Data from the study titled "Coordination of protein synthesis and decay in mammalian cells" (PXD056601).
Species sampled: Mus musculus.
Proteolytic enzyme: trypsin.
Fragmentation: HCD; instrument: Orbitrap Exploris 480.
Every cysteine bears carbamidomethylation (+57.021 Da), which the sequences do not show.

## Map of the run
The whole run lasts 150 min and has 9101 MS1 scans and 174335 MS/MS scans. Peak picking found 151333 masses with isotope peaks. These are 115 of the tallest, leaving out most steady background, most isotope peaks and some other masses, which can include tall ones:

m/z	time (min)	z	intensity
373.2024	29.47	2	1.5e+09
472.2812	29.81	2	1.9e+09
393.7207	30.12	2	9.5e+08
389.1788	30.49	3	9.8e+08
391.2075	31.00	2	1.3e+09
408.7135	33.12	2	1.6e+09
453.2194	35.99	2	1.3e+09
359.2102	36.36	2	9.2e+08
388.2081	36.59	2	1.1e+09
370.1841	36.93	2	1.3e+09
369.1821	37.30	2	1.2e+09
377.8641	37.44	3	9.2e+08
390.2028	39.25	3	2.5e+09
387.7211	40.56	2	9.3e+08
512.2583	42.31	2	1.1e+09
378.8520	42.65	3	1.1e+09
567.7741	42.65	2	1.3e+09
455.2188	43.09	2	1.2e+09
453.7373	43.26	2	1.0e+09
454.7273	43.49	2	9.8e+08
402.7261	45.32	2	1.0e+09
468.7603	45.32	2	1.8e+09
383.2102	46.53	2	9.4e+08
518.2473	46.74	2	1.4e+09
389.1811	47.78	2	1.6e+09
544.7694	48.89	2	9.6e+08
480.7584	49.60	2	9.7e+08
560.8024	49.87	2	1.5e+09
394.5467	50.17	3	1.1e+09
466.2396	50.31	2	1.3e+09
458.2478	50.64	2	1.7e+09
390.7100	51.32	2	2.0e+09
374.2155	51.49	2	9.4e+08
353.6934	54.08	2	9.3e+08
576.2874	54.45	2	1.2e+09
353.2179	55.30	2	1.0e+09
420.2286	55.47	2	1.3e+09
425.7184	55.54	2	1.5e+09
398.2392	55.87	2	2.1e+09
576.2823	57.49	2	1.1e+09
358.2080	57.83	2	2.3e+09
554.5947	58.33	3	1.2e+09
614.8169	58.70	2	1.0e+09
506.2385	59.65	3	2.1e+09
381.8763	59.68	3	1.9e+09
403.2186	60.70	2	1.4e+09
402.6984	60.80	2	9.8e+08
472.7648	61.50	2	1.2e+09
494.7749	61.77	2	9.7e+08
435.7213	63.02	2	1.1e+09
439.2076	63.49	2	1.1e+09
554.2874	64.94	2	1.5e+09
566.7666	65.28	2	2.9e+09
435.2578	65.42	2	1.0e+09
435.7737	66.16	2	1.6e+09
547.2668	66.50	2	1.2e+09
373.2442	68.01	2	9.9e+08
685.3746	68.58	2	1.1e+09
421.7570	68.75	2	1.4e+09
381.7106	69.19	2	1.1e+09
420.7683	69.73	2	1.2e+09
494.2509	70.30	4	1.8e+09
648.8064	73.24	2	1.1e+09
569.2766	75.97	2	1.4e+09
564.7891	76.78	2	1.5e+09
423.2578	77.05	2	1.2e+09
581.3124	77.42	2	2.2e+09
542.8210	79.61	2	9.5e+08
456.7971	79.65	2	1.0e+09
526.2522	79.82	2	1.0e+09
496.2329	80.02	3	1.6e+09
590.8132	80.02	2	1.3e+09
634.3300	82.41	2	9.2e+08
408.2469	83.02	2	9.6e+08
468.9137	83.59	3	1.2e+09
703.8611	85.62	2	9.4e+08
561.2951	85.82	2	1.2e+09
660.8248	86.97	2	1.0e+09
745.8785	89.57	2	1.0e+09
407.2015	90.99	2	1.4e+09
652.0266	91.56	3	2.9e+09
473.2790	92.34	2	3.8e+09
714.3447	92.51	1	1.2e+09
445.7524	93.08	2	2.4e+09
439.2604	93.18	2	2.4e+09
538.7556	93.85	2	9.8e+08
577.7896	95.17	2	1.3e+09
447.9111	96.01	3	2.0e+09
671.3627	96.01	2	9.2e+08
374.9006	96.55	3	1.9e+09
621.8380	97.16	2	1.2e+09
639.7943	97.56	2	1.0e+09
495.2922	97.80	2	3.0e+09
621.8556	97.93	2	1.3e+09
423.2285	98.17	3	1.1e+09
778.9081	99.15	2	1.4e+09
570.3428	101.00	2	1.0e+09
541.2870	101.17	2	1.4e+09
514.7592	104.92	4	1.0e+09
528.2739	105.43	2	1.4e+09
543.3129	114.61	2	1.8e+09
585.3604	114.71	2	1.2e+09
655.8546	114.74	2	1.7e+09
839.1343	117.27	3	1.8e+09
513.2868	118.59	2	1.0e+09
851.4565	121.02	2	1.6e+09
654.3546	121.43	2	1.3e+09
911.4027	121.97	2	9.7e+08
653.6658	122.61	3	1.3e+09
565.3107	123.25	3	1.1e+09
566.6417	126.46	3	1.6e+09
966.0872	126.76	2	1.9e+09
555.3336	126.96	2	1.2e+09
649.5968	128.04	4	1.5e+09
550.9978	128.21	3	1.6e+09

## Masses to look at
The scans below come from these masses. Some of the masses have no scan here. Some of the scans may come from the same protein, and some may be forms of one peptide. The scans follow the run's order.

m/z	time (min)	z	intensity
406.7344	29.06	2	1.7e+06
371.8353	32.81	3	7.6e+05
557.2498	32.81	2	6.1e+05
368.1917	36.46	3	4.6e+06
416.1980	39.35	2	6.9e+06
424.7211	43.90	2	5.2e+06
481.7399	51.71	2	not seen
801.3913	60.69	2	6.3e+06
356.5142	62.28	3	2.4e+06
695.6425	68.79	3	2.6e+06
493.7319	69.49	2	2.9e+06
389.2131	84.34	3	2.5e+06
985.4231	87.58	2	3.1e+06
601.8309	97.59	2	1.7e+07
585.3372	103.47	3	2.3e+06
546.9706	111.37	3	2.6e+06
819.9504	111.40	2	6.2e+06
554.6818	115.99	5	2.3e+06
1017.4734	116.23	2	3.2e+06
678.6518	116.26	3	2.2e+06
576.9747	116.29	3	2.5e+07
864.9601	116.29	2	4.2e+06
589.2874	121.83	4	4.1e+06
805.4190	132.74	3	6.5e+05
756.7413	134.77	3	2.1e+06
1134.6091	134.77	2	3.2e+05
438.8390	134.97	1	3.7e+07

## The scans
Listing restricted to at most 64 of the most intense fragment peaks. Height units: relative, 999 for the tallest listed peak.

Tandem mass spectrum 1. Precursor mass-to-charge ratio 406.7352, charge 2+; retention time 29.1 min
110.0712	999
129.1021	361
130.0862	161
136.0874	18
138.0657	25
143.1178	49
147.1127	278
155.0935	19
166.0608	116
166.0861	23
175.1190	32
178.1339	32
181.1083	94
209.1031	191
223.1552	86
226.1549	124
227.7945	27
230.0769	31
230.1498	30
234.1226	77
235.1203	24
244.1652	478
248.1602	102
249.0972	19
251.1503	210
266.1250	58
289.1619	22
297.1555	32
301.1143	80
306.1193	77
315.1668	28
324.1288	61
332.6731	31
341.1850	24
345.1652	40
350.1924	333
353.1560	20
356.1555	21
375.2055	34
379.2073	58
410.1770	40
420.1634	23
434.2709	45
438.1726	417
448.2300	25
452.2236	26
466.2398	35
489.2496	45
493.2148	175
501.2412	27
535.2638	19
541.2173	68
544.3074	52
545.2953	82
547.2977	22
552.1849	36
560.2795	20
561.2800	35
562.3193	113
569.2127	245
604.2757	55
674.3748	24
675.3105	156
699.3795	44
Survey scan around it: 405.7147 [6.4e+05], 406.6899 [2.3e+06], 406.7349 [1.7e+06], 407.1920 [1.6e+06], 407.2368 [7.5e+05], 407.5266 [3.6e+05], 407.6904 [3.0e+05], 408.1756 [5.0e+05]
Match: LHQSVTK
Probability correct: 0.99
Other possibilities: nothing close
From: Conserved oligomeric Golgi complex subunit 5 (Cog5, Q8C0L8)
Marked peaks:
* 110.0712 = Imm-H
* 129.1021 = y1-H2O
* 130.0862 = y1-NH3
* 147.1127 = y1
* 223.1552 = a2
* 230.1498 = y2-H2O
* 248.1602 = y2
* 251.1503 = b2
* 266.1250 = int. HQ
* 297.1555 = int. QSV-H2O
* 315.1668 = int. QSV
* 341.1850 = y6-H2O++
* 350.1924 = y6++
* 353.1560 = int. HQS
* 379.2073 = b3
* 448.2300 = b4-H2O
* 452.2236 = int. HQSV
* 466.2398 = b4
* 544.3074 = y5-H2O
* 545.2953 = y5-NH3
* 547.2977 = b5-H2O
* 562.3193 = y5
* 699.3795 = y6
Probably mixed in: HADNMPK/2 at m/z 406.69, with b2 209.1031, y2 244.1652, b3 324.1288, y3 375.2055, b4 438.1726, y4 489.2496, b5 569.2127, y5 604.2757, y6 675.3105

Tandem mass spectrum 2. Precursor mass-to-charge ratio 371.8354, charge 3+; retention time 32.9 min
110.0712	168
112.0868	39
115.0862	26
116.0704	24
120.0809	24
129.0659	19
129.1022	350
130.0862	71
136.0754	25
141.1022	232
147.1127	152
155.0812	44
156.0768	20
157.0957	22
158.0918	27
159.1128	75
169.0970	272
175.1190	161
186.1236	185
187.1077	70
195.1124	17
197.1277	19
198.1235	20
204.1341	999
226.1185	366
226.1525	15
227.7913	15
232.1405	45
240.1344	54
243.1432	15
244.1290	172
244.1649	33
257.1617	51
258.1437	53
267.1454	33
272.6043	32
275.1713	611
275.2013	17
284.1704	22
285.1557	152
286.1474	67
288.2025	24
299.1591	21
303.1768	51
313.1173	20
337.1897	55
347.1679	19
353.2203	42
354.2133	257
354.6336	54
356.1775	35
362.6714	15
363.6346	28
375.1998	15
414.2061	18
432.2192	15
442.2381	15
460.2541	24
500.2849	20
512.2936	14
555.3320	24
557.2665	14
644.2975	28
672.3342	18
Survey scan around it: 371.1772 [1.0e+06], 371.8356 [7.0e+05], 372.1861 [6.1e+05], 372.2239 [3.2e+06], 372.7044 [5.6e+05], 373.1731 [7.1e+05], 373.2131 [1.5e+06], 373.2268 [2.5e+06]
Match: EASDGGHLDGR
Probability correct: 0.90
Other possibilities: nothing close
From: a variant or close relative of Beta-galactosidase (Glb1, P23780)
Marked peaks:
* 110.0712 = Imm-H
* 112.0868 = Imm-R-NH3
* 158.0918 = y1-NH3
* 175.1190 = y1
* 232.1405 = y2
* 299.1591 = y5++
* 347.1679 = y3
* 356.1775 = y7++
* 442.2381 = y4-H2O
* 460.2541 = y4

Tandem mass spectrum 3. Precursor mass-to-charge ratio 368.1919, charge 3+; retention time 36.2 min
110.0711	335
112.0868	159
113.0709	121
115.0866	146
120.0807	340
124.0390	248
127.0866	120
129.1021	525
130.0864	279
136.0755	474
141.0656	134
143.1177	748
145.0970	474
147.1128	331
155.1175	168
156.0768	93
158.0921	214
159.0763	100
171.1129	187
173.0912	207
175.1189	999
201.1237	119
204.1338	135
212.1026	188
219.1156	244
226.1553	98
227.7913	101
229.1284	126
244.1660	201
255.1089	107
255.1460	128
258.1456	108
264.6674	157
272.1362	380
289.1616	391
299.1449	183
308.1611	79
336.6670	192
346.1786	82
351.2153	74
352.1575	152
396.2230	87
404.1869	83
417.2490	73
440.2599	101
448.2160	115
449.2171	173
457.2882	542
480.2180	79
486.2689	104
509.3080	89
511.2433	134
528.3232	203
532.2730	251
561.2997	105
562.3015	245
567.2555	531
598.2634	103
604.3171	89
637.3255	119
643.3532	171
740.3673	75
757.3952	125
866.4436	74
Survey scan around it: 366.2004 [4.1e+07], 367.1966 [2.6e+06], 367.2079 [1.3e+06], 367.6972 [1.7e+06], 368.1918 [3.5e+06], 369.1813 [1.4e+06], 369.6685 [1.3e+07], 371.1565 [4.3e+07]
Match: no confident match

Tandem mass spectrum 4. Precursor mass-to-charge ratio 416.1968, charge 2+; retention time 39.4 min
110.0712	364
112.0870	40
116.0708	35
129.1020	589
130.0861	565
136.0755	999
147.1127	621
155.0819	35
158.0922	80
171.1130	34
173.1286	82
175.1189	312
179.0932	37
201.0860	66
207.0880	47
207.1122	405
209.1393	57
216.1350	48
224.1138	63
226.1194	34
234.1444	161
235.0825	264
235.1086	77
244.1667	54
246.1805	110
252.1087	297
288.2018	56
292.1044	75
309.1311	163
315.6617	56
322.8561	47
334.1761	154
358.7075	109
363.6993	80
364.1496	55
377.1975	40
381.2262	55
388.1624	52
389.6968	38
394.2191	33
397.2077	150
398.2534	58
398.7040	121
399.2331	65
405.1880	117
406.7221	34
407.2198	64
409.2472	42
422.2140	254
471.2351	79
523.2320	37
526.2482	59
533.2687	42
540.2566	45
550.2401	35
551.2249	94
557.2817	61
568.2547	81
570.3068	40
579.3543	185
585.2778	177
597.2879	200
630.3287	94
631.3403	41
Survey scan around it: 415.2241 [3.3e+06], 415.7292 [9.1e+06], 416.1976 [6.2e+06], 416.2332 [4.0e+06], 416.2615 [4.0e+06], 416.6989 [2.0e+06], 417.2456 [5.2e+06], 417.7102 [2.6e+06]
Match: AYAEYSK
Probability correct: 0.98
Other possibilities: nothing close
From: MCG1035416 (mCG_1035416, A0ABJ3HKR0)
Marked peaks:
* 129.1020 = y1-H2O
* 130.0861 = y1-NH3
* 136.0755 = Imm-Y
* 147.1127 = y1
* 207.1122 = a2
* 216.1350 = y2-H2O
* 234.1444 = y2
* 235.1086 = b2
* 364.1496 = int. YAE
* 397.2077 = y3
* 526.2482 = y4
* 597.2879 = y5
Probably mixed in: NHGLYVK/2 at m/z 415.73, with y2 246.1805, b2 252.1087, b3 309.1311, y3 409.2472, b4 422.2140, b5 585.2778

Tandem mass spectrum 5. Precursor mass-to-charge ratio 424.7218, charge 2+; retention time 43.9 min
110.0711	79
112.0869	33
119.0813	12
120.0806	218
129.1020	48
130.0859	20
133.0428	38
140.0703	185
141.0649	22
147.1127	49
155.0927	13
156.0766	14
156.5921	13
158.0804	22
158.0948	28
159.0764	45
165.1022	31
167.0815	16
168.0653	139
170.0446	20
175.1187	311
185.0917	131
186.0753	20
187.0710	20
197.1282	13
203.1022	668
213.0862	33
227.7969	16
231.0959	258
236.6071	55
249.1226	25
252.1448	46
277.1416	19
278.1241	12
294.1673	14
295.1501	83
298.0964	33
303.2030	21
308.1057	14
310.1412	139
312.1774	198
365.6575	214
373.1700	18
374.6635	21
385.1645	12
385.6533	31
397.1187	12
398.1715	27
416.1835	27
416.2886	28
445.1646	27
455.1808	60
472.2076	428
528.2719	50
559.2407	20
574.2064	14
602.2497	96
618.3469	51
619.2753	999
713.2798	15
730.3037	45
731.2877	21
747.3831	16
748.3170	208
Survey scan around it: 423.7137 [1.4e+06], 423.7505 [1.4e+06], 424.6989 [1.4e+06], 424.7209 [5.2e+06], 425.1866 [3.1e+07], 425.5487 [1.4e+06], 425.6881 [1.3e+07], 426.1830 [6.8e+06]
Match: TESDLGVK
Probability correct: 0.70
Other possibilities: nothing close
From: Large ribosomal subunit protein mL46 (Mrpl46, Q9EQI8), if the peptide is right
Marked peaks:
* 129.1020 = y1-H2O
* 130.0859 = y1-NH3
* 147.1127 = y1
* 203.1022 = a2
* 213.0862 = b2-H2O
* 231.0959 = b2
* 303.2030 = y3
* 373.1700 = int. SDLG
* 416.2886 = y4
* 618.3469 = y6
* 747.3831 = y7

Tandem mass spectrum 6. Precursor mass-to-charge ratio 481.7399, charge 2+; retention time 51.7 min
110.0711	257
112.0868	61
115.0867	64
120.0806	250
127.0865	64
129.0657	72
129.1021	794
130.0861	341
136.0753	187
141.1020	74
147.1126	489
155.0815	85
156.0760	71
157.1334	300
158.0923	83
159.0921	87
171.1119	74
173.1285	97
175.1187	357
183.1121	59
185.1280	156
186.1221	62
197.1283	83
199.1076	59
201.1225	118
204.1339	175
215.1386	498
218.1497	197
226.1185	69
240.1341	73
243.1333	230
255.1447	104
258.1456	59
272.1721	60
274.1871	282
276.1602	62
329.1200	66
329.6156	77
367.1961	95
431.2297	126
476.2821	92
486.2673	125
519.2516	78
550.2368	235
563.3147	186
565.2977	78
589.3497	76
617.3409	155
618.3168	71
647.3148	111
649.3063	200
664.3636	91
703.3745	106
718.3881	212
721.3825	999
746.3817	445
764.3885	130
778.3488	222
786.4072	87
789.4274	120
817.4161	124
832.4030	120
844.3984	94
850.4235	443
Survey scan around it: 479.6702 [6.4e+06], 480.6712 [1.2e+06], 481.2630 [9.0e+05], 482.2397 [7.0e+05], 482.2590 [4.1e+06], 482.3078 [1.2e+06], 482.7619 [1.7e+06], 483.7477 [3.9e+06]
Match: ALEVGCTGR
Probability correct: 0.90
Other possibilities: nothing close
From: Superkiller complex protein 2 (Skic2, Q6NZR5)
Marked peaks:
* 112.0868 = Imm-R-NH3
* 157.1334 = a2
* 158.0923 = y1-NH3
* 175.1187 = y1
* 185.1280 = b2
* 550.2368 = y5
* 649.3063 = y6
* 778.3488 = y7

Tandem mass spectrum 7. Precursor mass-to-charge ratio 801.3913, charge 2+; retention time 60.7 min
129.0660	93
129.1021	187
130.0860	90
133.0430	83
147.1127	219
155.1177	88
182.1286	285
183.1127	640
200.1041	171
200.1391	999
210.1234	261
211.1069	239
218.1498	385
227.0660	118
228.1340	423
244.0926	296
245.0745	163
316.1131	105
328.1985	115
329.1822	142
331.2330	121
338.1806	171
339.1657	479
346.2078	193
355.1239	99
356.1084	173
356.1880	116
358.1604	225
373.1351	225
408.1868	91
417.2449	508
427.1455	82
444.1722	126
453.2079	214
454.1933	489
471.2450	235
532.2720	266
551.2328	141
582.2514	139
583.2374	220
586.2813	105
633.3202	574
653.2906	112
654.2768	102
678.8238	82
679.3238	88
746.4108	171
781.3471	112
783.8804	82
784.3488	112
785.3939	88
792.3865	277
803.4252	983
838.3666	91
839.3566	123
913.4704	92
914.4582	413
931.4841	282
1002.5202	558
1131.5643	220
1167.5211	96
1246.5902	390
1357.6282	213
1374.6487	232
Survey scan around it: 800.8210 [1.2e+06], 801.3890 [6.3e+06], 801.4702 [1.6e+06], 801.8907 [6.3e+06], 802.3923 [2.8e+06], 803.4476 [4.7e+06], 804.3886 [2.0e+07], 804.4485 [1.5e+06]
Match: QVQDEAQGLTDAQAK
Probability correct: 0.99
Other possibilities: nothing close
From: MCG1035416 (mCG_1035416, A0ABJ3HKR0)
Marked peaks:
* 129.1021 = y1-H2O
* 130.0860 = y1-NH3
* 147.1127 = y1
* 200.1041 = int. AQ
* 200.1391 = a2
* 210.1234 = b2-H2O
* 211.1069 = b2-NH3
* 218.1498 = y2
* 227.0660 = int. DE-H2O
* 228.1340 = b2
* 244.0926 = int. QD
* 245.0745 = int. DE
* 316.1131 = int. DEA
* 328.1985 = a3
* 329.1822 = y3-NH3
* 338.1806 = b3-H2O
* 339.1657 = b3-NH3
* 346.2078 = y3
* 355.1239 = int. QDE-H2O
* 373.1351 = int. QDE
* 417.2449 = y4
* 444.1722 = int. QDEA
* 453.2079 = b4-H2O
* 454.1933 = b4-NH3
* 532.2720 = y5
* 582.2514 = b5-H2O
* 583.2374 = b5-NH3
* 633.3202 = y6
* 653.2906 = b6-H2O
* 654.2768 = b6-NH3
* 678.8238 = y13-H2O++
* 679.3238 = y13-H2O++ M+1
* 746.4108 = y7
* 781.3471 = b7-H2O
* 792.3865 = p-H2O++
* 803.4252 = y8
* 838.3666 = b8-H2O
* 839.3566 = b8-NH3
* 913.4704 = y9-H2O
* 914.4582 = y9-NH3
* 931.4841 = y9
* 1002.5202 = y10
* 1131.5643 = y11
* 1167.5211 = b11-H2O
* 1246.5902 = y12
* 1357.6282 = y13-NH3
* 1374.6487 = y13

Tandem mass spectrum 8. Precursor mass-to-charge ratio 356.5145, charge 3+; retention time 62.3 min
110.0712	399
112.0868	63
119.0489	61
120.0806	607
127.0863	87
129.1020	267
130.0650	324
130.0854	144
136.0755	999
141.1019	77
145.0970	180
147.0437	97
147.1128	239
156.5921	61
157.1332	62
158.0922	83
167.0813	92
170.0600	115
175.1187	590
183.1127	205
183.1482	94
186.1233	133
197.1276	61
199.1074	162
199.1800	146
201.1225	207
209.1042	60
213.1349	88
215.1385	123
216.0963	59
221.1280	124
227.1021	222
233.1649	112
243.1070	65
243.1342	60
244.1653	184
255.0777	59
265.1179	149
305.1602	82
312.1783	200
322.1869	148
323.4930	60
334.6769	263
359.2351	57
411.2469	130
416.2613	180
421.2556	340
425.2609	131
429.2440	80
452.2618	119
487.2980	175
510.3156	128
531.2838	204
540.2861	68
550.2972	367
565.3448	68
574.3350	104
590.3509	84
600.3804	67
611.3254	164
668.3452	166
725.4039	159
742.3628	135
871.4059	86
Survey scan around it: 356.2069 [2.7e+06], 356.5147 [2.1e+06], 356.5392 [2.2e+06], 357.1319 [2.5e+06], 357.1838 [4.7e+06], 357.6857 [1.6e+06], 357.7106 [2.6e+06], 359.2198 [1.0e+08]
Match: VPEMADLHR
Probability correct: 0.99
Other possibilities: nothing close
From: Superkiller complex protein 2 (Skic2, Q6NZR5)
Marked peaks:
* 110.0712 = Imm-H
* 112.0868 = Imm-R-NH3
* 156.5921 = y2++
* 158.0922 = y1-NH3
* 175.1187 = y1
* 197.1276 = b2
* 213.1349 = y3++
* 312.1783 = y2
* 323.4930 = y8+++
* 425.2609 = y3
* 540.2861 = y4
* 611.3254 = y5
* 742.3628 = y6
* 871.4059 = y7

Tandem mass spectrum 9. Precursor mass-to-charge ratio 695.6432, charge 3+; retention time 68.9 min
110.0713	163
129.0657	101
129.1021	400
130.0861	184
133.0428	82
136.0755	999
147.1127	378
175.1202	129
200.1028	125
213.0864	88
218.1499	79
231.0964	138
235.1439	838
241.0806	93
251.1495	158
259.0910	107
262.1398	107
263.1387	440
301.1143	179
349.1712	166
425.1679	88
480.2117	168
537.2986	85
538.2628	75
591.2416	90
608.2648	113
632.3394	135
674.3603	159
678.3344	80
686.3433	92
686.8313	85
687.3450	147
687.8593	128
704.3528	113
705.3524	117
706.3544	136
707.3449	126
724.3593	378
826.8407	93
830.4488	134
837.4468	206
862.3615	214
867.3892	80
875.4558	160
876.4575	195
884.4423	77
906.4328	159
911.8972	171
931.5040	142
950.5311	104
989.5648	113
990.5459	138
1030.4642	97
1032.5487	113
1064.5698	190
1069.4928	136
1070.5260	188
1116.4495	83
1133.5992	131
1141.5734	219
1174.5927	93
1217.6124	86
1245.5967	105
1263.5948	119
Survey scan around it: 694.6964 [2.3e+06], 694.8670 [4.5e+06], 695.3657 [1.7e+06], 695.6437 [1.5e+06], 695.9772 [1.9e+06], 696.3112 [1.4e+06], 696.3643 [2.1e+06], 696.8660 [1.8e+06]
Match: VYVADNCGHYAQVQMSDK
Probability correct: 0.99
Other possibilities: nothing close
From: rRNA methyltransferase 3, mitochondrial (Mrm3, Q5ND52)
Marked peaks:
* 110.0713 = Imm-H
* 129.1021 = y1-H2O
* 130.0861 = y1-NH3
* 133.0428 = Imm-C(cam)
* 136.0755 = Imm-Y
* 147.1127 = y1
* 200.1028 = int. AQ
* 235.1439 = a2
* 262.1398 = y2
* 263.1387 = b2
* 301.1143 = int. ADN
* 349.1712 = y3
* 480.2117 = y4
* 591.2416 = y5-NH3
* 608.2648 = y5
* 707.3449 = y6
* 826.8407 = y14++
* 862.3615 = y15++
* 906.4328 = y8
* 911.8972 = y16++
* 1069.4928 = y9

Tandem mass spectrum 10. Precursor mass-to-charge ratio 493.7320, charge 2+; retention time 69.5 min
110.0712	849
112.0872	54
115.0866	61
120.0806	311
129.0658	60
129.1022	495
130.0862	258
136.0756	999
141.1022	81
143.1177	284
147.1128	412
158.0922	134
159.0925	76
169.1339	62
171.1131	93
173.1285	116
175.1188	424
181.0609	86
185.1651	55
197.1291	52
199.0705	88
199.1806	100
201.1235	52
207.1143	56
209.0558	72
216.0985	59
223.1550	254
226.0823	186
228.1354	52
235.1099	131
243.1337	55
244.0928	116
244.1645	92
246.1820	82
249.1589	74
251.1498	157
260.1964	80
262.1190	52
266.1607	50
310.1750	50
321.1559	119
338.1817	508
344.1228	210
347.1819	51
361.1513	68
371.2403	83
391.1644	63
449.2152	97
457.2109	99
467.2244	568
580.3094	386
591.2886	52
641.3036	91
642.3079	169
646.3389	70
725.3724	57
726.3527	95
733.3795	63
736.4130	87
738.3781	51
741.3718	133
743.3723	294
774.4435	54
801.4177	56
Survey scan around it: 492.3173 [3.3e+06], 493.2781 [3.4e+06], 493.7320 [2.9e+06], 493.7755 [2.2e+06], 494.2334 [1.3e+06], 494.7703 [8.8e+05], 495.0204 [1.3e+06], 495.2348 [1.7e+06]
Match: ENYLEYR
Probability correct: 0.99
Other possibilities: nothing close
From: MCG1035416 (mCG_1035416, A0ABJ3HKR0)
Marked peaks:
* 112.0872 = Imm-R-NH3
* 136.0756 = Imm-Y
* 158.0922 = y1-NH3
* 175.1188 = y1
* 216.0985 = a2
* 226.0823 = b2-H2O
* 244.0928 = b2
* 321.1559 = y2-NH3
* 338.1817 = y2
* 449.2152 = y3-H2O
* 467.2244 = y3
* 580.3094 = y4
* 726.3527 = y5-NH3
* 743.3723 = y5

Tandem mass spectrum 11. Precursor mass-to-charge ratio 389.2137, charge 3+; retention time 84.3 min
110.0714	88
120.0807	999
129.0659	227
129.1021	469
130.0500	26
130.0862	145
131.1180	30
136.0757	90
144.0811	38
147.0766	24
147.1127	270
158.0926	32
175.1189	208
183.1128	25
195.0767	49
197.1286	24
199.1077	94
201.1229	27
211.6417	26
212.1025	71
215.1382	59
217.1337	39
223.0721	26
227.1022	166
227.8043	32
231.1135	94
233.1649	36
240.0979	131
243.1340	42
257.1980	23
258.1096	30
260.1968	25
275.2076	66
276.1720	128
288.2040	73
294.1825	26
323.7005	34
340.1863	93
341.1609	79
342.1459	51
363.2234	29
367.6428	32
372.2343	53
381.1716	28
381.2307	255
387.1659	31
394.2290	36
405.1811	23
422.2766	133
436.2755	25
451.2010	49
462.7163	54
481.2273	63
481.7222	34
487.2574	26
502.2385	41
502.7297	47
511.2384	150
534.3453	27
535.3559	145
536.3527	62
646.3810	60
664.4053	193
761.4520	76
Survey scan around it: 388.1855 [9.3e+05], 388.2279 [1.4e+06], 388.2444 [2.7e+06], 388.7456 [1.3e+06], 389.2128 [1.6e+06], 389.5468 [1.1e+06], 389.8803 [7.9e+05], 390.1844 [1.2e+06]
Match: EQFPEIFKK
Probability correct: 0.99
Other possibilities: nothing close
From: MCG1035416 (mCG_1035416, A0ABJ3HKR0)
Marked peaks:
* 120.0807 = Imm-F
* 129.1021 = y1-H2O
* 130.0862 = y1-NH3
* 147.1127 = y1
* 199.1077 = int. PE-CO
* 211.6417 = y3++
* 215.1382 = int. EI-CO
* 227.1022 = int. PE
* 240.0979 = b2-H2O
* 243.1340 = int. EI
* 257.1980 = y2-H2O
* 258.1096 = b2
* 275.2076 = y2
* 276.1720 = int. FK
* 323.7005 = y5-H2O++
* 340.1863 = int. PEI
* 381.2307 = y6++
* 387.1659 = b3-H2O
* 405.1811 = b3
* 422.2766 = y3
* 487.2574 = int. FPEI
* 502.2385 = b4
* 535.3559 = y4
* 646.3810 = y5-H2O
* 664.4053 = y5
* 761.4520 = y6

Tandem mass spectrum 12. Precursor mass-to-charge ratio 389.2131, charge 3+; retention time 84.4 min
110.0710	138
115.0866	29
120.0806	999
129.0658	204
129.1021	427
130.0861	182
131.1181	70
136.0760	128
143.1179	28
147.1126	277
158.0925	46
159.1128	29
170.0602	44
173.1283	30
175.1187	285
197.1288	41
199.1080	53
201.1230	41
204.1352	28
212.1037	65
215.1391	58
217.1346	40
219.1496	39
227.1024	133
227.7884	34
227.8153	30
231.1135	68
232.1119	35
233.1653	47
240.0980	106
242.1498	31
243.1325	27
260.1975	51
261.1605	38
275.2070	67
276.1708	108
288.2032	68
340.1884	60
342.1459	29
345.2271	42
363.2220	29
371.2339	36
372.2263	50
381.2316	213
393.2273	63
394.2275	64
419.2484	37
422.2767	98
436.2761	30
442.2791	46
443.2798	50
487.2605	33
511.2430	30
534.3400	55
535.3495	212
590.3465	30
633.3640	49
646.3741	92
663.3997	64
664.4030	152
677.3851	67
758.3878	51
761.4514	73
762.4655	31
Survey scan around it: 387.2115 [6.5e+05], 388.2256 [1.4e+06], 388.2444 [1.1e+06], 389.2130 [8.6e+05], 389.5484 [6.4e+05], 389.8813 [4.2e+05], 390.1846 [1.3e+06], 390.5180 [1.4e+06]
Same precursor as scan 11 and at about the same time. Shared peaks include that scan's y1, y2, y3, y5, y6 and y6++.
Match: EQFPEIFKK
Probability correct: 0.99
Other possibilities: nothing close
From: MCG1035416 (mCG_1035416, A0ABJ3HKR0)
Marked peaks:
* 120.0806 = Imm-F
* 129.1021 = y1-H2O
* 130.0861 = y1-NH3
* 147.1126 = y1
* 199.1080 = int. PE-CO
* 215.1391 = int. EI-CO
* 227.1024 = int. PE
* 233.1653 = int. IF-CO
* 240.0980 = b2-H2O
* 243.1325 = int. EI
* 261.1605 = int. IF
* 275.2070 = y2
* 276.1708 = int. FK
* 340.1884 = int. PEI
* 372.2263 = y6-H2O++
* 381.2316 = y6++
* 422.2767 = y3
* 664.4030 = y5
* 761.4514 = y6

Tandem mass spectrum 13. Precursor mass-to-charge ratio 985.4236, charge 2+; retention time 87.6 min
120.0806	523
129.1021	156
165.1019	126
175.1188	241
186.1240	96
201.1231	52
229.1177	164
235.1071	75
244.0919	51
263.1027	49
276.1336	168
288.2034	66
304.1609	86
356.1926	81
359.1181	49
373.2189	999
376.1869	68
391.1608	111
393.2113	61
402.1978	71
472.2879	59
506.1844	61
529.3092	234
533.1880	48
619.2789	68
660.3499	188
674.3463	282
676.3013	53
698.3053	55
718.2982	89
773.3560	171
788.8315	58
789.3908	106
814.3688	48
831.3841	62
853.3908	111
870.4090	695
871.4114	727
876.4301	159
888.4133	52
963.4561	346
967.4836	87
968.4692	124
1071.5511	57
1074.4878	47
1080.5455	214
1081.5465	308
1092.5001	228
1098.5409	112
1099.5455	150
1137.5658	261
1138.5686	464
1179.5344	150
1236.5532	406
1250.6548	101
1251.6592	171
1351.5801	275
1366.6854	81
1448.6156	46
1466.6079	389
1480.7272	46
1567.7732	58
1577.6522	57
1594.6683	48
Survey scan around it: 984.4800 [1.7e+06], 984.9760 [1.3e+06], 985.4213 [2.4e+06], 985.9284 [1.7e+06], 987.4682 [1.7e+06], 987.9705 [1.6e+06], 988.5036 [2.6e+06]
Match: LDFQDDGSESSEMGVPTR
Probability correct: 0.99
Other possibilities: nothing close
From: MCG1035416 (mCG_1035416, A0ABJ3HKR0)
Marked peaks:
* 120.0806 = Imm-F
* 175.1188 = y1
* 201.1231 = a2
* 229.1177 = b2
* 235.1071 = int. DF-CO
* 244.0919 = int. QD
* 263.1027 = int. DF
* 276.1336 = int. FQ
* 356.1926 = y3-NH3
* 359.1181 = int. QDD
* 373.2189 = y3
* 376.1869 = b3
* 391.1608 = int. DFQ
* 472.2879 = y4
* 506.1844 = int. DFQD
* 529.3092 = y5
* 619.2789 = b5
* 660.3499 = y6
* 788.8315 = y15-H2O++
* 789.3908 = y7
* 876.4301 = y8
* 963.4561 = y9
* 1074.4878 = y10-H2O
* 1092.5001 = y10
* 1179.5344 = y11
* 1236.5532 = y12
* 1351.5801 = y13
* 1466.6079 = y14
* 1577.6522 = y15-NH3
* 1594.6683 = y15
Probably mixed in: GKTDSNDLGPLPPGWEER/2 at m/z 984.47, with b2 186.1240, y2 304.1609, b4 402.1978, y5 676.3013, b7 718.2982, y6 773.3560, b8 831.3841, y7 870.4090, y9 1080.5455, b11 1098.5409, y10 1137.5658, y11 1250.6548

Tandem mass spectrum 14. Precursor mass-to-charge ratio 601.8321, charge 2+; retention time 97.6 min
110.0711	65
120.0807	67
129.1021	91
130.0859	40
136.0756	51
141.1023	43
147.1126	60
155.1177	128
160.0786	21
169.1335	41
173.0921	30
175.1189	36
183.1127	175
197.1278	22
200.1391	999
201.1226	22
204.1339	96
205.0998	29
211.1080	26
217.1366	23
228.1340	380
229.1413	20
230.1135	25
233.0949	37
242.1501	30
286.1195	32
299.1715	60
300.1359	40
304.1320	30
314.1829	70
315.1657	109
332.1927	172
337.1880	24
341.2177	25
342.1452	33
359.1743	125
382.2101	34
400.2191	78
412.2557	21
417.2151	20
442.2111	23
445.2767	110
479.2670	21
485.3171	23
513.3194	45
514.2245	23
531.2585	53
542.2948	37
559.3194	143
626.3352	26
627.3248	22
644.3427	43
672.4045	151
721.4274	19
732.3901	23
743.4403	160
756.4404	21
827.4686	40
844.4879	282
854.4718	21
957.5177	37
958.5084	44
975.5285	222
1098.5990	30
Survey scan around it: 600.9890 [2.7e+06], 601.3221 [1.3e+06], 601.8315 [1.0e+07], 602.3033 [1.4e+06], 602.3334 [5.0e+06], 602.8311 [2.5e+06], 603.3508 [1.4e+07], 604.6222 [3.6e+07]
Match: NLMTALNIQGK
Probability correct: 0.99
Other possibilities: nothing close
From: a variant or close relative of Beta-galactosidase (Glb1, P23780)
Marked peaks:
* 129.1021 = y1-H2O
* 130.0859 = y1-NH3
* 147.1126 = y1
* 173.0921 = int. TA
* 200.1391 = a2
* 204.1339 = y2
* 205.0998 = int. MT-CO
* 211.1080 = b2-NH3
* 228.1340 = b2
* 233.0949 = int. MT
* 242.1501 = int. IQ
* 286.1195 = int. MTA-H2O
* 299.1715 = int. ALN
* 304.1320 = int. MTA
* 314.1829 = y3-H2O
* 315.1657 = y3-NH3
* 332.1927 = y3
* 341.2177 = int. LNI
* 342.1452 = b3-NH3
* 359.1743 = b3
* 400.2191 = int. TALN
* 412.2557 = int. ALNI
* 417.2151 = int. LMTA
* 442.2111 = b4-H2O
* 445.2767 = y4
* 479.2670 = y9-H2O++
* 531.2585 = b5
* 542.2948 = y5-NH3
* 559.3194 = y5
* 626.3352 = b6-H2O
* 644.3427 = b6
* 672.4045 = y6
* 743.4403 = y7
* 827.4686 = y8-NH3
* 844.4879 = y8
* 957.5177 = y9-H2O
* 958.5084 = y9-NH3
* 975.5285 = y9

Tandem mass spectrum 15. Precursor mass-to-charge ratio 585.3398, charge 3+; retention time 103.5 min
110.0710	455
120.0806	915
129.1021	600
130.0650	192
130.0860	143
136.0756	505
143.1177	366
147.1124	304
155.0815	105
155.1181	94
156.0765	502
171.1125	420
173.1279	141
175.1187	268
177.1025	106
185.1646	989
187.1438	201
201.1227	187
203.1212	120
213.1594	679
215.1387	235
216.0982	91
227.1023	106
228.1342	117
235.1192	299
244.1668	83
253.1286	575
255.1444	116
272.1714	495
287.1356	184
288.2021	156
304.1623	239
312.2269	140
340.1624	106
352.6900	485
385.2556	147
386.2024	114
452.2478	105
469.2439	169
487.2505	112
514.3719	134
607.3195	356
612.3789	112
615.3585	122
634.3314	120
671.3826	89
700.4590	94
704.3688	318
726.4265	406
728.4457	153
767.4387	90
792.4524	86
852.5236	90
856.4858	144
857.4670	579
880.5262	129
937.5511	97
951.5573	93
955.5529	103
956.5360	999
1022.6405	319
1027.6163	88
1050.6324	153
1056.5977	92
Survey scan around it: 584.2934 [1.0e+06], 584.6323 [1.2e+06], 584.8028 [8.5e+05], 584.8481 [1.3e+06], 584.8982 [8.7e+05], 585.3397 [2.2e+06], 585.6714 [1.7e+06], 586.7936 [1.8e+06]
Match: VALEGLRPTIPPGISPH
Probability correct: 0.99
Other possibilities: nothing close
From: Scaffold protein ILK (Ilk, O55222)
Marked peaks:
* 110.0710 = Imm-H
* 143.1177 = a2
* 156.0765 = y1
* 171.1125 = b2
* 235.1192 = y2-H2O
* 253.1286 = y2
* 304.1623 = y6++
* 340.1624 = y3
* 352.6900 = y7++
* 452.2478 = b5-H2O
* 607.3195 = y6
* 671.3826 = y13++
* 704.3688 = y7
* 792.4524 = y15++
* 937.5511 = b9
* 1022.6405 = a10
* 1050.6324 = b10

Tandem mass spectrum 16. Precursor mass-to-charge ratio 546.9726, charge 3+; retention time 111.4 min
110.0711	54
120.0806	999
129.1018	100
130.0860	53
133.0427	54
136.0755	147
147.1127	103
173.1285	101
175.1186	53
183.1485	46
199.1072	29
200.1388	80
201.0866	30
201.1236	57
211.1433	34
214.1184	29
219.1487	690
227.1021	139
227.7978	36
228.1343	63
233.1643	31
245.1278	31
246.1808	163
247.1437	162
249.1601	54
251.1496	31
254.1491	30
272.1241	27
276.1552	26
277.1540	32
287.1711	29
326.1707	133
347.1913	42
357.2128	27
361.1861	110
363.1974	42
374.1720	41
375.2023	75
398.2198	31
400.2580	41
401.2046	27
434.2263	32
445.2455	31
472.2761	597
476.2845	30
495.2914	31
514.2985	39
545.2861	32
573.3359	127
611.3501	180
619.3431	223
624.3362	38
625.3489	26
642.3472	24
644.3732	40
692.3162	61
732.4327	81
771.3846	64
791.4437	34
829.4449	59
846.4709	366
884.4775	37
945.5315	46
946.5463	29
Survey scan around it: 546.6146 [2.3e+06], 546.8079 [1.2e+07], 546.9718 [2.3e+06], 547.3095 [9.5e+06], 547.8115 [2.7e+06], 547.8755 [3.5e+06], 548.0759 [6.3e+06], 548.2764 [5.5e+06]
Match: TVAEALGILCPNGPVK
Probability correct: 0.90
Other possibilities: nothing close
From: Beta-galactosidase (Glb1, P23780)
Marked peaks:
* 129.1018 = y1-H2O
* 130.0860 = y1-NH3
* 133.0427 = Imm-C(cam)
* 147.1127 = y1
* 173.1285 = a2
* 201.1236 = b2
* 246.1808 = y2
* 254.1491 = b3-H2O
* 400.2580 = y4
* 401.2046 = b4
* 434.2263 = y8-NH3++
* 514.2985 = y5
* 611.3501 = y6
* 624.3362 = b7-H2O
* 642.3472 = b7
* 771.3846 = y7
* 884.4775 = y8
Probably mixed in: FVNLFPEVK/2 at m/z 546.81, with b2 247.1437, b3 361.1861, y4 472.2761, y5 619.3431, y6 732.4327, y7 846.4709

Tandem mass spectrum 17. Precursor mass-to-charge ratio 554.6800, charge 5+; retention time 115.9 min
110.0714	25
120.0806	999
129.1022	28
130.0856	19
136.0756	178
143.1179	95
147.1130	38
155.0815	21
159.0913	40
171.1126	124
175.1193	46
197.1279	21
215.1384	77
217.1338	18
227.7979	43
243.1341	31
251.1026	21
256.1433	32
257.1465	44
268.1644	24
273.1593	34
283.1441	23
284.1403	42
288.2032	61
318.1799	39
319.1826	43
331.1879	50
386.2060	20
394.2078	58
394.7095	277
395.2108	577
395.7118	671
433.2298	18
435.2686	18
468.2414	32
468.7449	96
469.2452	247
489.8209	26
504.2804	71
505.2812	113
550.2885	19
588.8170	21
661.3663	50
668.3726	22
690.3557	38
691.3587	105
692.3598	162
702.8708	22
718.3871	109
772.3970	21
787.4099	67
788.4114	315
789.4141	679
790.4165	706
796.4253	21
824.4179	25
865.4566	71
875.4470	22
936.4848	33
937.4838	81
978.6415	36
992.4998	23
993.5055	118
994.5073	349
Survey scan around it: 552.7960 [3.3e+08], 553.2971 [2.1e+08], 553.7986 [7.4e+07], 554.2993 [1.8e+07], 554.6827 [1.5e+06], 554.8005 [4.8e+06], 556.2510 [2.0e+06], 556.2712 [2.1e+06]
Match: GPLINSEFYTGWLDHWGKPHSTVK
Probability correct: 0.90
Other possibilities: nothing close
From: Beta-galactosidase (Glb1, P23780)
Marked peaks:
* 110.0714 = Imm-H
* 120.0806 = Imm-F
* 129.1022 = y1-H2O
* 130.0856 = y1-NH3
* 136.0756 = Imm-Y
* 147.1130 = y1
* 155.0815 = b2
* 159.0913 = Imm-W
* 268.1644 = b3
* 588.8170 = y10++
* 668.3726 = y6
* 702.8708 = y12++
* 824.4179 = y14++
Probably mixed in: ELFGPELFR/2 at m/z 554.30, with y1 175.1193, b2 243.1341, y3 435.2686, y5 661.3663, y6 718.3871, y7 865.4566

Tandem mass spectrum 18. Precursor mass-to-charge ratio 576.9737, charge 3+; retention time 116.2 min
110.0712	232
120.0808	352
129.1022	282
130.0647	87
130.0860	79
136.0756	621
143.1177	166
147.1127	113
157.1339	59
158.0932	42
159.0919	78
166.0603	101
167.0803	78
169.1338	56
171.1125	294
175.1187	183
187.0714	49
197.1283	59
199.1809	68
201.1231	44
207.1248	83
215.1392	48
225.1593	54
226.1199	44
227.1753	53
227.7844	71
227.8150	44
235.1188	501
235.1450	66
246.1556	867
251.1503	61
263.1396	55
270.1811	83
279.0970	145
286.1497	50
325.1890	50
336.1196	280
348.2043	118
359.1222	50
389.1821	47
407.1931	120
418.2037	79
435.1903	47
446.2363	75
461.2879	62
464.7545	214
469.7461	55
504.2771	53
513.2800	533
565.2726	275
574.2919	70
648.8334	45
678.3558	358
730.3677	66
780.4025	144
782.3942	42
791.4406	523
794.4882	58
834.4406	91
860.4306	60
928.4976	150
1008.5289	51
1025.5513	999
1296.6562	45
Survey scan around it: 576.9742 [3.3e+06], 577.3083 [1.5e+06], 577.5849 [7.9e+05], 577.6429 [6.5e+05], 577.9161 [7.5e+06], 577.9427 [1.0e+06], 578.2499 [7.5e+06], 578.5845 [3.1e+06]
Match: LGVYDGVPHLIFGDAR
Probability correct: 0.99
Other possibilities: nothing close
From: MCG1035416 (mCG_1035416, A0ABJ3HKR0)
Marked peaks:
* 110.0712 = Imm-H
* 120.0808 = Imm-F
* 136.0756 = Imm-Y
* 143.1177 = a2
* 158.0932 = y1-NH3
* 169.1338 = int. VP-CO
* 171.1125 = b2
* 175.1187 = y1
* 187.0714 = int. DA
* 197.1283 = int. VP
* 199.1809 = int. LI-CO
* 207.1248 = int. PH-CO
* 227.1753 = int. LI
* 235.1188 = int. PH
* 235.1450 = int. VY-CO
* 246.1556 = y2
* 251.1503 = int. HL
* 263.1396 = int. VY
* 270.1811 = b3
* 279.0970 = int. YD
* 336.1196 = int. YDG
* 348.2043 = int. PHL
* 418.2037 = y4
* 435.1903 = int. GVYD
* 461.2879 = int. PHLI
* 464.7545 = y8++
* 504.2771 = y9-H2O++
* 513.2800 = y9++
* 565.2726 = y5
* 648.8334 = y12++
* 678.3558 = y6
* 730.3677 = y13++
* 791.4406 = y7
* 928.4976 = y8
* 1008.5289 = y9-NH3
* 1025.5513 = y9
* 1296.6562 = y12

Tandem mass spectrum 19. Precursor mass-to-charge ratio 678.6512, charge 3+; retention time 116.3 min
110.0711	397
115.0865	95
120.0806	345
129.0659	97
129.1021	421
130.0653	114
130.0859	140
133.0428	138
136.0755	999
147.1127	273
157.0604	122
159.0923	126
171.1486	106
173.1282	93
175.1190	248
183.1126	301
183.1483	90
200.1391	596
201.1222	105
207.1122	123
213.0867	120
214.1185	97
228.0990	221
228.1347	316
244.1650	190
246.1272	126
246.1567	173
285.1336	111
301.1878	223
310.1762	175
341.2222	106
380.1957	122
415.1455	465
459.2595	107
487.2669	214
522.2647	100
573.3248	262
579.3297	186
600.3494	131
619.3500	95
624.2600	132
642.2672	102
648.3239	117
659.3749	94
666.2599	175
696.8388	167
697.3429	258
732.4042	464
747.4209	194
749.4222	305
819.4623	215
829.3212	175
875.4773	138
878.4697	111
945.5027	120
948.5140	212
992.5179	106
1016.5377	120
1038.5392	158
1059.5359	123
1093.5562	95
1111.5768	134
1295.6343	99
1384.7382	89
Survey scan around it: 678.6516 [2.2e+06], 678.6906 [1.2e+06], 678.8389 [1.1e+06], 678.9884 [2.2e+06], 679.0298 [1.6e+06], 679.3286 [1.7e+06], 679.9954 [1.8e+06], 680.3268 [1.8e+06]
Match: QVPDSDPPCYQFLWGPK
Probability correct: 0.99
Other possibilities: nothing close
From: MCG1035416 (mCG_1035416, A0ABJ3HKR0)
Marked peaks:
* 120.0806 = Imm-F
* 129.1021 = y1-H2O
* 130.0859 = y1-NH3
* 133.0428 = Imm-C(cam)
* 136.0755 = Imm-Y
* 147.1127 = y1
* 159.0923 = Imm-W
* 200.1391 = a2
* 228.1347 = b2
* 244.1650 = y2
* 301.1878 = y3
* 415.1455 = int. PDSD
* 487.2669 = y4
* 600.3494 = y5
* 624.2600 = b6-H2O
* 642.2672 = b6
* 648.3239 = y10++
* 696.8388 = y11++
* 697.3429 = y11++ M+1
* 747.4209 = y6
* 875.4773 = y7
* 1038.5392 = y8
* 1295.6343 = y10

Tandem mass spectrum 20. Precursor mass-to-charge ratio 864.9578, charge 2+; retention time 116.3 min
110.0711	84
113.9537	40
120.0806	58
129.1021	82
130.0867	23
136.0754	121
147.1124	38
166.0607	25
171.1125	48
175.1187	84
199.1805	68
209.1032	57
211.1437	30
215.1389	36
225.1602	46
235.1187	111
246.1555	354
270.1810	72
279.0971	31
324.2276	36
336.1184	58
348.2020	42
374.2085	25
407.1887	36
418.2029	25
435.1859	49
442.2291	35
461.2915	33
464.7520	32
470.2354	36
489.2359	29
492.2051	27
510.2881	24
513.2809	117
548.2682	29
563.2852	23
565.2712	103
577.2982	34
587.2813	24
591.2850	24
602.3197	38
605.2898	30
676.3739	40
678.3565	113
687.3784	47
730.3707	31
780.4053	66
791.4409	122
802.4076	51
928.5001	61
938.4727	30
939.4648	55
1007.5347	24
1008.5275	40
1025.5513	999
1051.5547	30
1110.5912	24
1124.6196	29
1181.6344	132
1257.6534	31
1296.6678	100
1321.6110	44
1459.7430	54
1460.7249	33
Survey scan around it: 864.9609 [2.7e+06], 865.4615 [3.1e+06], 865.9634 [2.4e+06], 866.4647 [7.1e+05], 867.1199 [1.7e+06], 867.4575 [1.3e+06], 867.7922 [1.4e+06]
The same neutral mass as scan 18, at another charge and at about the same time. Shared peaks include that scan's y6, y7, y8, y8++, y9, y9++, y12 and y13++.
Match: LGVYDGVPHLIFGDAR
Probability correct: 0.99
Other possibilities: nothing close
From: MCG1035416 (mCG_1035416, A0ABJ3HKR0)
Marked peaks:
* 110.0711 = Imm-H
* 120.0806 = Imm-F
* 136.0754 = Imm-Y
* 171.1125 = b2
* 175.1187 = y1
* 235.1187 = int. PH
* 246.1555 = y2
* 270.1810 = b3
* 279.0971 = int. YD
* 336.1184 = int. YDG
* 348.2020 = int. PHL
* 418.2029 = y4
* 435.1859 = int. GVYD
* 464.7520 = y8++
* 513.2809 = y9++
* 548.2682 = b5
* 565.2712 = y5
* 577.2982 = a6
* 587.2813 = b6-H2O
* 605.2898 = b6
* 678.3565 = y6
* 730.3707 = y13++
* 791.4409 = y7
* 928.5001 = y8
* 938.4727 = b9
* 1007.5347 = y9-H2O
* 1008.5275 = y9-NH3
* 1025.5513 = y9
* 1051.5547 = b10
* 1124.6196 = y10
* 1181.6344 = y11
* 1296.6678 = y12
* 1459.7430 = y13

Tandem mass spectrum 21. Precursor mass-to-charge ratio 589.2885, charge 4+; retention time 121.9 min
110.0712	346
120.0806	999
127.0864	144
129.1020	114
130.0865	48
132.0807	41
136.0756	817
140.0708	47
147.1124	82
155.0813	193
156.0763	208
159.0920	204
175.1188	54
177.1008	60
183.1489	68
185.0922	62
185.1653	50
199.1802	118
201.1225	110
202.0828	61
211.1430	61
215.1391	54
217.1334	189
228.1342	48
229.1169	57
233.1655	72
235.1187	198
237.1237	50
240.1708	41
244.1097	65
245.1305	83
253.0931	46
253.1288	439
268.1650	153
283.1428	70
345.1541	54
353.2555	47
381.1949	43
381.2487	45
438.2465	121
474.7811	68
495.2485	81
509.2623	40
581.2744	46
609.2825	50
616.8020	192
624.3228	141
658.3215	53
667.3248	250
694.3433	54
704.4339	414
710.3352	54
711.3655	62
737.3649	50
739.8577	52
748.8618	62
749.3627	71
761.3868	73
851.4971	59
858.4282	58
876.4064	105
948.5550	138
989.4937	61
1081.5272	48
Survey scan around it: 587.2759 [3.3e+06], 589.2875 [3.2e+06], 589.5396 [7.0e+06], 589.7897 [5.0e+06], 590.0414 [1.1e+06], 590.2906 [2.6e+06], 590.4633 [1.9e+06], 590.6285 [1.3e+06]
Against scan 17, the neutral mass is about 415.24 Da lighter. Shared peaks include scan 17's b2 and b3. Moved by the same mass, divided by the ion's charge: scan 17's y6 to 253.1288 (y2 here), y10++ to 381.1949 (y6++ here), y12++ to 495.2485 (y8++ here), y14++ to 616.8020 (y10++ here).
Match: GPLINSEFYTGWLDHWGKPH
Probability correct: 0.99
Other possibilities: nothing close
From: Beta-galactosidase (Glb1, P23780)
Marked peaks:
* 110.0712 = Imm-H
* 120.0806 = Imm-F
* 127.0864 = a2
* 136.0756 = Imm-Y
* 155.0813 = b2
* 156.0763 = y1
* 159.0920 = Imm-W
* 183.1489 = int. PL-CO
* 201.1225 = int. LD-CO
* 202.0828 = int. NS
* 211.1430 = int. PL
* 228.1342 = int. IN
* 229.1169 = int. LD
* 235.1187 = y2-H2O
* 240.1708 = a3
* 244.1097 = int. GW
* 253.0931 = int. DH
* 253.1288 = y2
* 268.1650 = b3
* 345.1541 = int. TGW
* 353.2555 = a4
* 381.1949 = y6++
* 381.2487 = b4
* 438.2465 = y4
* 495.2485 = y8++
* 509.2623 = int. HWGK
* 616.8020 = y10++
* 624.3228 = y5
* 658.3215 = y11-H2O++
* 667.3248 = y11++
* 694.3433 = b7-NH3
* 711.3655 = b7
* 748.8618 = y12++
* 749.3627 = y12++ M+1
* 761.3868 = y6
* 858.4282 = b8
* 876.4064 = y7
* 989.4937 = y8

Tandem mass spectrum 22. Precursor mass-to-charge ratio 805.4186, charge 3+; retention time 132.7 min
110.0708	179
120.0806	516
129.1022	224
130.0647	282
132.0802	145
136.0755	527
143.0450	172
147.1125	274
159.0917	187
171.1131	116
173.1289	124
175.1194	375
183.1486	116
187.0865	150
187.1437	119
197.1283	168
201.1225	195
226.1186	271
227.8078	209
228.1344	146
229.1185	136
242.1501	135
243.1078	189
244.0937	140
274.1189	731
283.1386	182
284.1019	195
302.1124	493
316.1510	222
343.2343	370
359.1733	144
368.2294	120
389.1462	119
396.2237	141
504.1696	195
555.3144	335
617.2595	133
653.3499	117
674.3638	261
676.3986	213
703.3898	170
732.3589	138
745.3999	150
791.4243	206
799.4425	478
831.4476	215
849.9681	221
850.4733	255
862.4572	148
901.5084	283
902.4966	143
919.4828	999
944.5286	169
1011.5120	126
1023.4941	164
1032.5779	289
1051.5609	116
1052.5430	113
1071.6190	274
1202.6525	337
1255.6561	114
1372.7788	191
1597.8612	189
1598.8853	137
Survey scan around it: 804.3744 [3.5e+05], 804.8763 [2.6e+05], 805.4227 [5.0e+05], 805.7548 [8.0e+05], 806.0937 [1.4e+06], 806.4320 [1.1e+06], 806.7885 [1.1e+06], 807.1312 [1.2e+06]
Match: DWSDLVTPQGIMGIFAKPDPVK
Probability correct: 0.99
Other possibilities: nothing close
From: rRNA methyltransferase 3, mitochondrial (Mrm3, Q5ND52)
Marked peaks:
* 120.0806 = Imm-F
* 129.1022 = y1-H2O
* 147.1125 = y1
* 159.0917 = Imm-W
* 274.1189 = a2
* 283.1386 = int. PQG
* 284.1019 = b2-H2O
* 302.1124 = b2
* 316.1510 = int. SDL
* 343.2343 = y3
* 389.1462 = b3
* 396.2237 = int. PQGI
* 504.1696 = b4
* 555.3144 = y5
* 617.2595 = b5
* 799.4425 = y15++
* 849.9681 = y16++
* 850.4733 = y16++ M+1
* 901.5084 = y8
* 1071.6190 = y10
* 1202.6525 = y11
* 1372.7788 = y13
* 1597.8612 = y15
Probably mixed in: NMLLQNPQLAYALLQAQVVMR/3 at m/z 805.45, with y1 175.1194, b3 359.1733, y6 703.3898, y7 831.4476, y8 944.5286

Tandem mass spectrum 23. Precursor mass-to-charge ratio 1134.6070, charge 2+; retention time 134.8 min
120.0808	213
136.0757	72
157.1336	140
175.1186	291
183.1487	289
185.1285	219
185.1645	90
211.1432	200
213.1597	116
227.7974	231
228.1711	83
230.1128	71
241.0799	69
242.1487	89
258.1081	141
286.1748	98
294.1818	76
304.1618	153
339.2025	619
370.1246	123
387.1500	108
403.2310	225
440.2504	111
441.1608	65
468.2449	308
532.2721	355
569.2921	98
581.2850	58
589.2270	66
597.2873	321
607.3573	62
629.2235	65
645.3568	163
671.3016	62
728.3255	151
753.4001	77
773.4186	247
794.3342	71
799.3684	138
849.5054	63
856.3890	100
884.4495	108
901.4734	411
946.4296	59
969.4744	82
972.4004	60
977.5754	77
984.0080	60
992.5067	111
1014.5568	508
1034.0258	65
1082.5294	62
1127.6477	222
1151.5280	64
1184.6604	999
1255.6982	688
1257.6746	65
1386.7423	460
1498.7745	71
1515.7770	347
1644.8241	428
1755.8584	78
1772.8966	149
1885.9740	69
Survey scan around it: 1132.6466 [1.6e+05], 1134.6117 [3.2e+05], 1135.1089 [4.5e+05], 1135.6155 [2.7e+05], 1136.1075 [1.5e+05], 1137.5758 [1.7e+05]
Match: ALTPLQEEMAGLLQQIEVER
Probability correct: 0.90
Other possibilities: nothing close
From: Large ribosomal subunit protein mL46 (Mrpl46, Q9EQI8)
Marked peaks:
* 157.1336 = a2
* 175.1186 = y1
* 183.1487 = int. PL-CO
* 185.1285 = b2
* 211.1432 = int. PL
* 230.1128 = int. QE-CO
* 242.1487 = int. LQ
* 258.1081 = int. QE
* 286.1748 = b3
* 304.1618 = y2
* 339.2025 = int. PLQ
* 387.1500 = int. QEE
* 403.2310 = y3
* 440.2504 = int. TPLQ
* 468.2449 = int. PLQE
* 532.2721 = y4
* 597.2873 = int. PLQEE
* 645.3568 = y5
* 728.3255 = int. PLQEEM
* 773.4186 = y6
* 884.4495 = y7-NH3
* 901.4734 = y7
* 1014.5568 = y8
* 1034.0258 = y18-NH3++
* 1127.6477 = y9
* 1184.6604 = y10
* 1255.6982 = y11
* 1386.7423 = y12
* 1515.7770 = y13
* 1644.8241 = y14
* 1755.8584 = y15-NH3
* 1772.8966 = y15
* 1885.9740 = y16

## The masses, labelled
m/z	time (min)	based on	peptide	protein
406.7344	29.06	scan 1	LHQSVTK	Cog5
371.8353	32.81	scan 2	EASDGGHLDGR	a variant or close relative of Glb1
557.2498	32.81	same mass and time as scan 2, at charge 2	EASDGGHLDGR	a variant or close relative of Glb1
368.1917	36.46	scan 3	unlabelled	-
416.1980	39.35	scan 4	AYAEYSK	MCG1035416 (A0ABJ3HKR0)
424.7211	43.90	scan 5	TESDLGVK (uncertain)	Mrpl46, if the peptide is right
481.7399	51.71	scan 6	ALEVGCTGR	Skic2
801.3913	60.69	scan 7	QVQDEAQGLTDAQAK	MCG1035416 (A0ABJ3HKR0)
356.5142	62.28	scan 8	VPEMADLHR	Skic2
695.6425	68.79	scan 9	VYVADNCGHYAQVQMSDK	Mrm3
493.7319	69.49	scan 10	ENYLEYR	MCG1035416 (A0ABJ3HKR0)
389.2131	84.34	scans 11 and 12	EQFPEIFKK	MCG1035416 (A0ABJ3HKR0)
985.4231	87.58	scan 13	LDFQDDGSESSEMGVPTR	MCG1035416 (A0ABJ3HKR0)
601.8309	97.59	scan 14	NLMTALNIQGK	a variant or close relative of Glb1
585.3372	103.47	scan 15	VALEGLRPTIPPGISPH	Ilk
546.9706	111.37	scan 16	TVAEALGILCPNGPVK	Glb1
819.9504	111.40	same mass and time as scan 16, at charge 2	TVAEALGILCPNGPVK	Glb1
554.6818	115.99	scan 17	GPLINSEFYTGWLDHWGKPHSTVK	Glb1
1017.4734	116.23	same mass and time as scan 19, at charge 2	QVPDSDPPCYQFLWGPK	MCG1035416 (A0ABJ3HKR0)
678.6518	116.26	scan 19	QVPDSDPPCYQFLWGPK	MCG1035416 (A0ABJ3HKR0)
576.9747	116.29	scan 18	LGVYDGVPHLIFGDAR	MCG1035416 (A0ABJ3HKR0)
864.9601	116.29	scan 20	LGVYDGVPHLIFGDAR	MCG1035416 (A0ABJ3HKR0)
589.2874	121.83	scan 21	GPLINSEFYTGWLDHWGKPH	Glb1
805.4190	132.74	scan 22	DWSDLVTPQGIMGIFAKPDPVK	Mrm3
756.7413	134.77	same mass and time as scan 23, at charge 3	ALTPLQEEMAGLLQQIEVER	Mrpl46
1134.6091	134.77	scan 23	ALTPLQEEMAGLLQQIEVER	Mrpl46
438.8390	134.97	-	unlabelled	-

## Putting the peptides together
- Scans 2, 14, 16, 17 and 21: 5 peptides of Beta-galactosidase (Glb1, P23780) or of its close relatives.
- Scans 4, 7, 10, 11, 12, 13, 18, 19 and 20: 7 peptides of MCG1035416 (mCG_1035416, A0ABJ3HKR0). These scans cover residues 17-31, 142-150, 179-196, 225-240 and 250-280 of its 340 residues.
- Scans 6 and 8: 2 peptides of Superkiller complex protein 2 (Skic2, Q6NZR5). These scans cover residues 21-29 and 720-728 of its 1244 residues.
- Scans 9 and 22: 2 peptides of rRNA methyltransferase 3, mitochondrial (Mrm3, Q5ND52). These scans cover residues 175-196 and 284-301 of its 418 residues.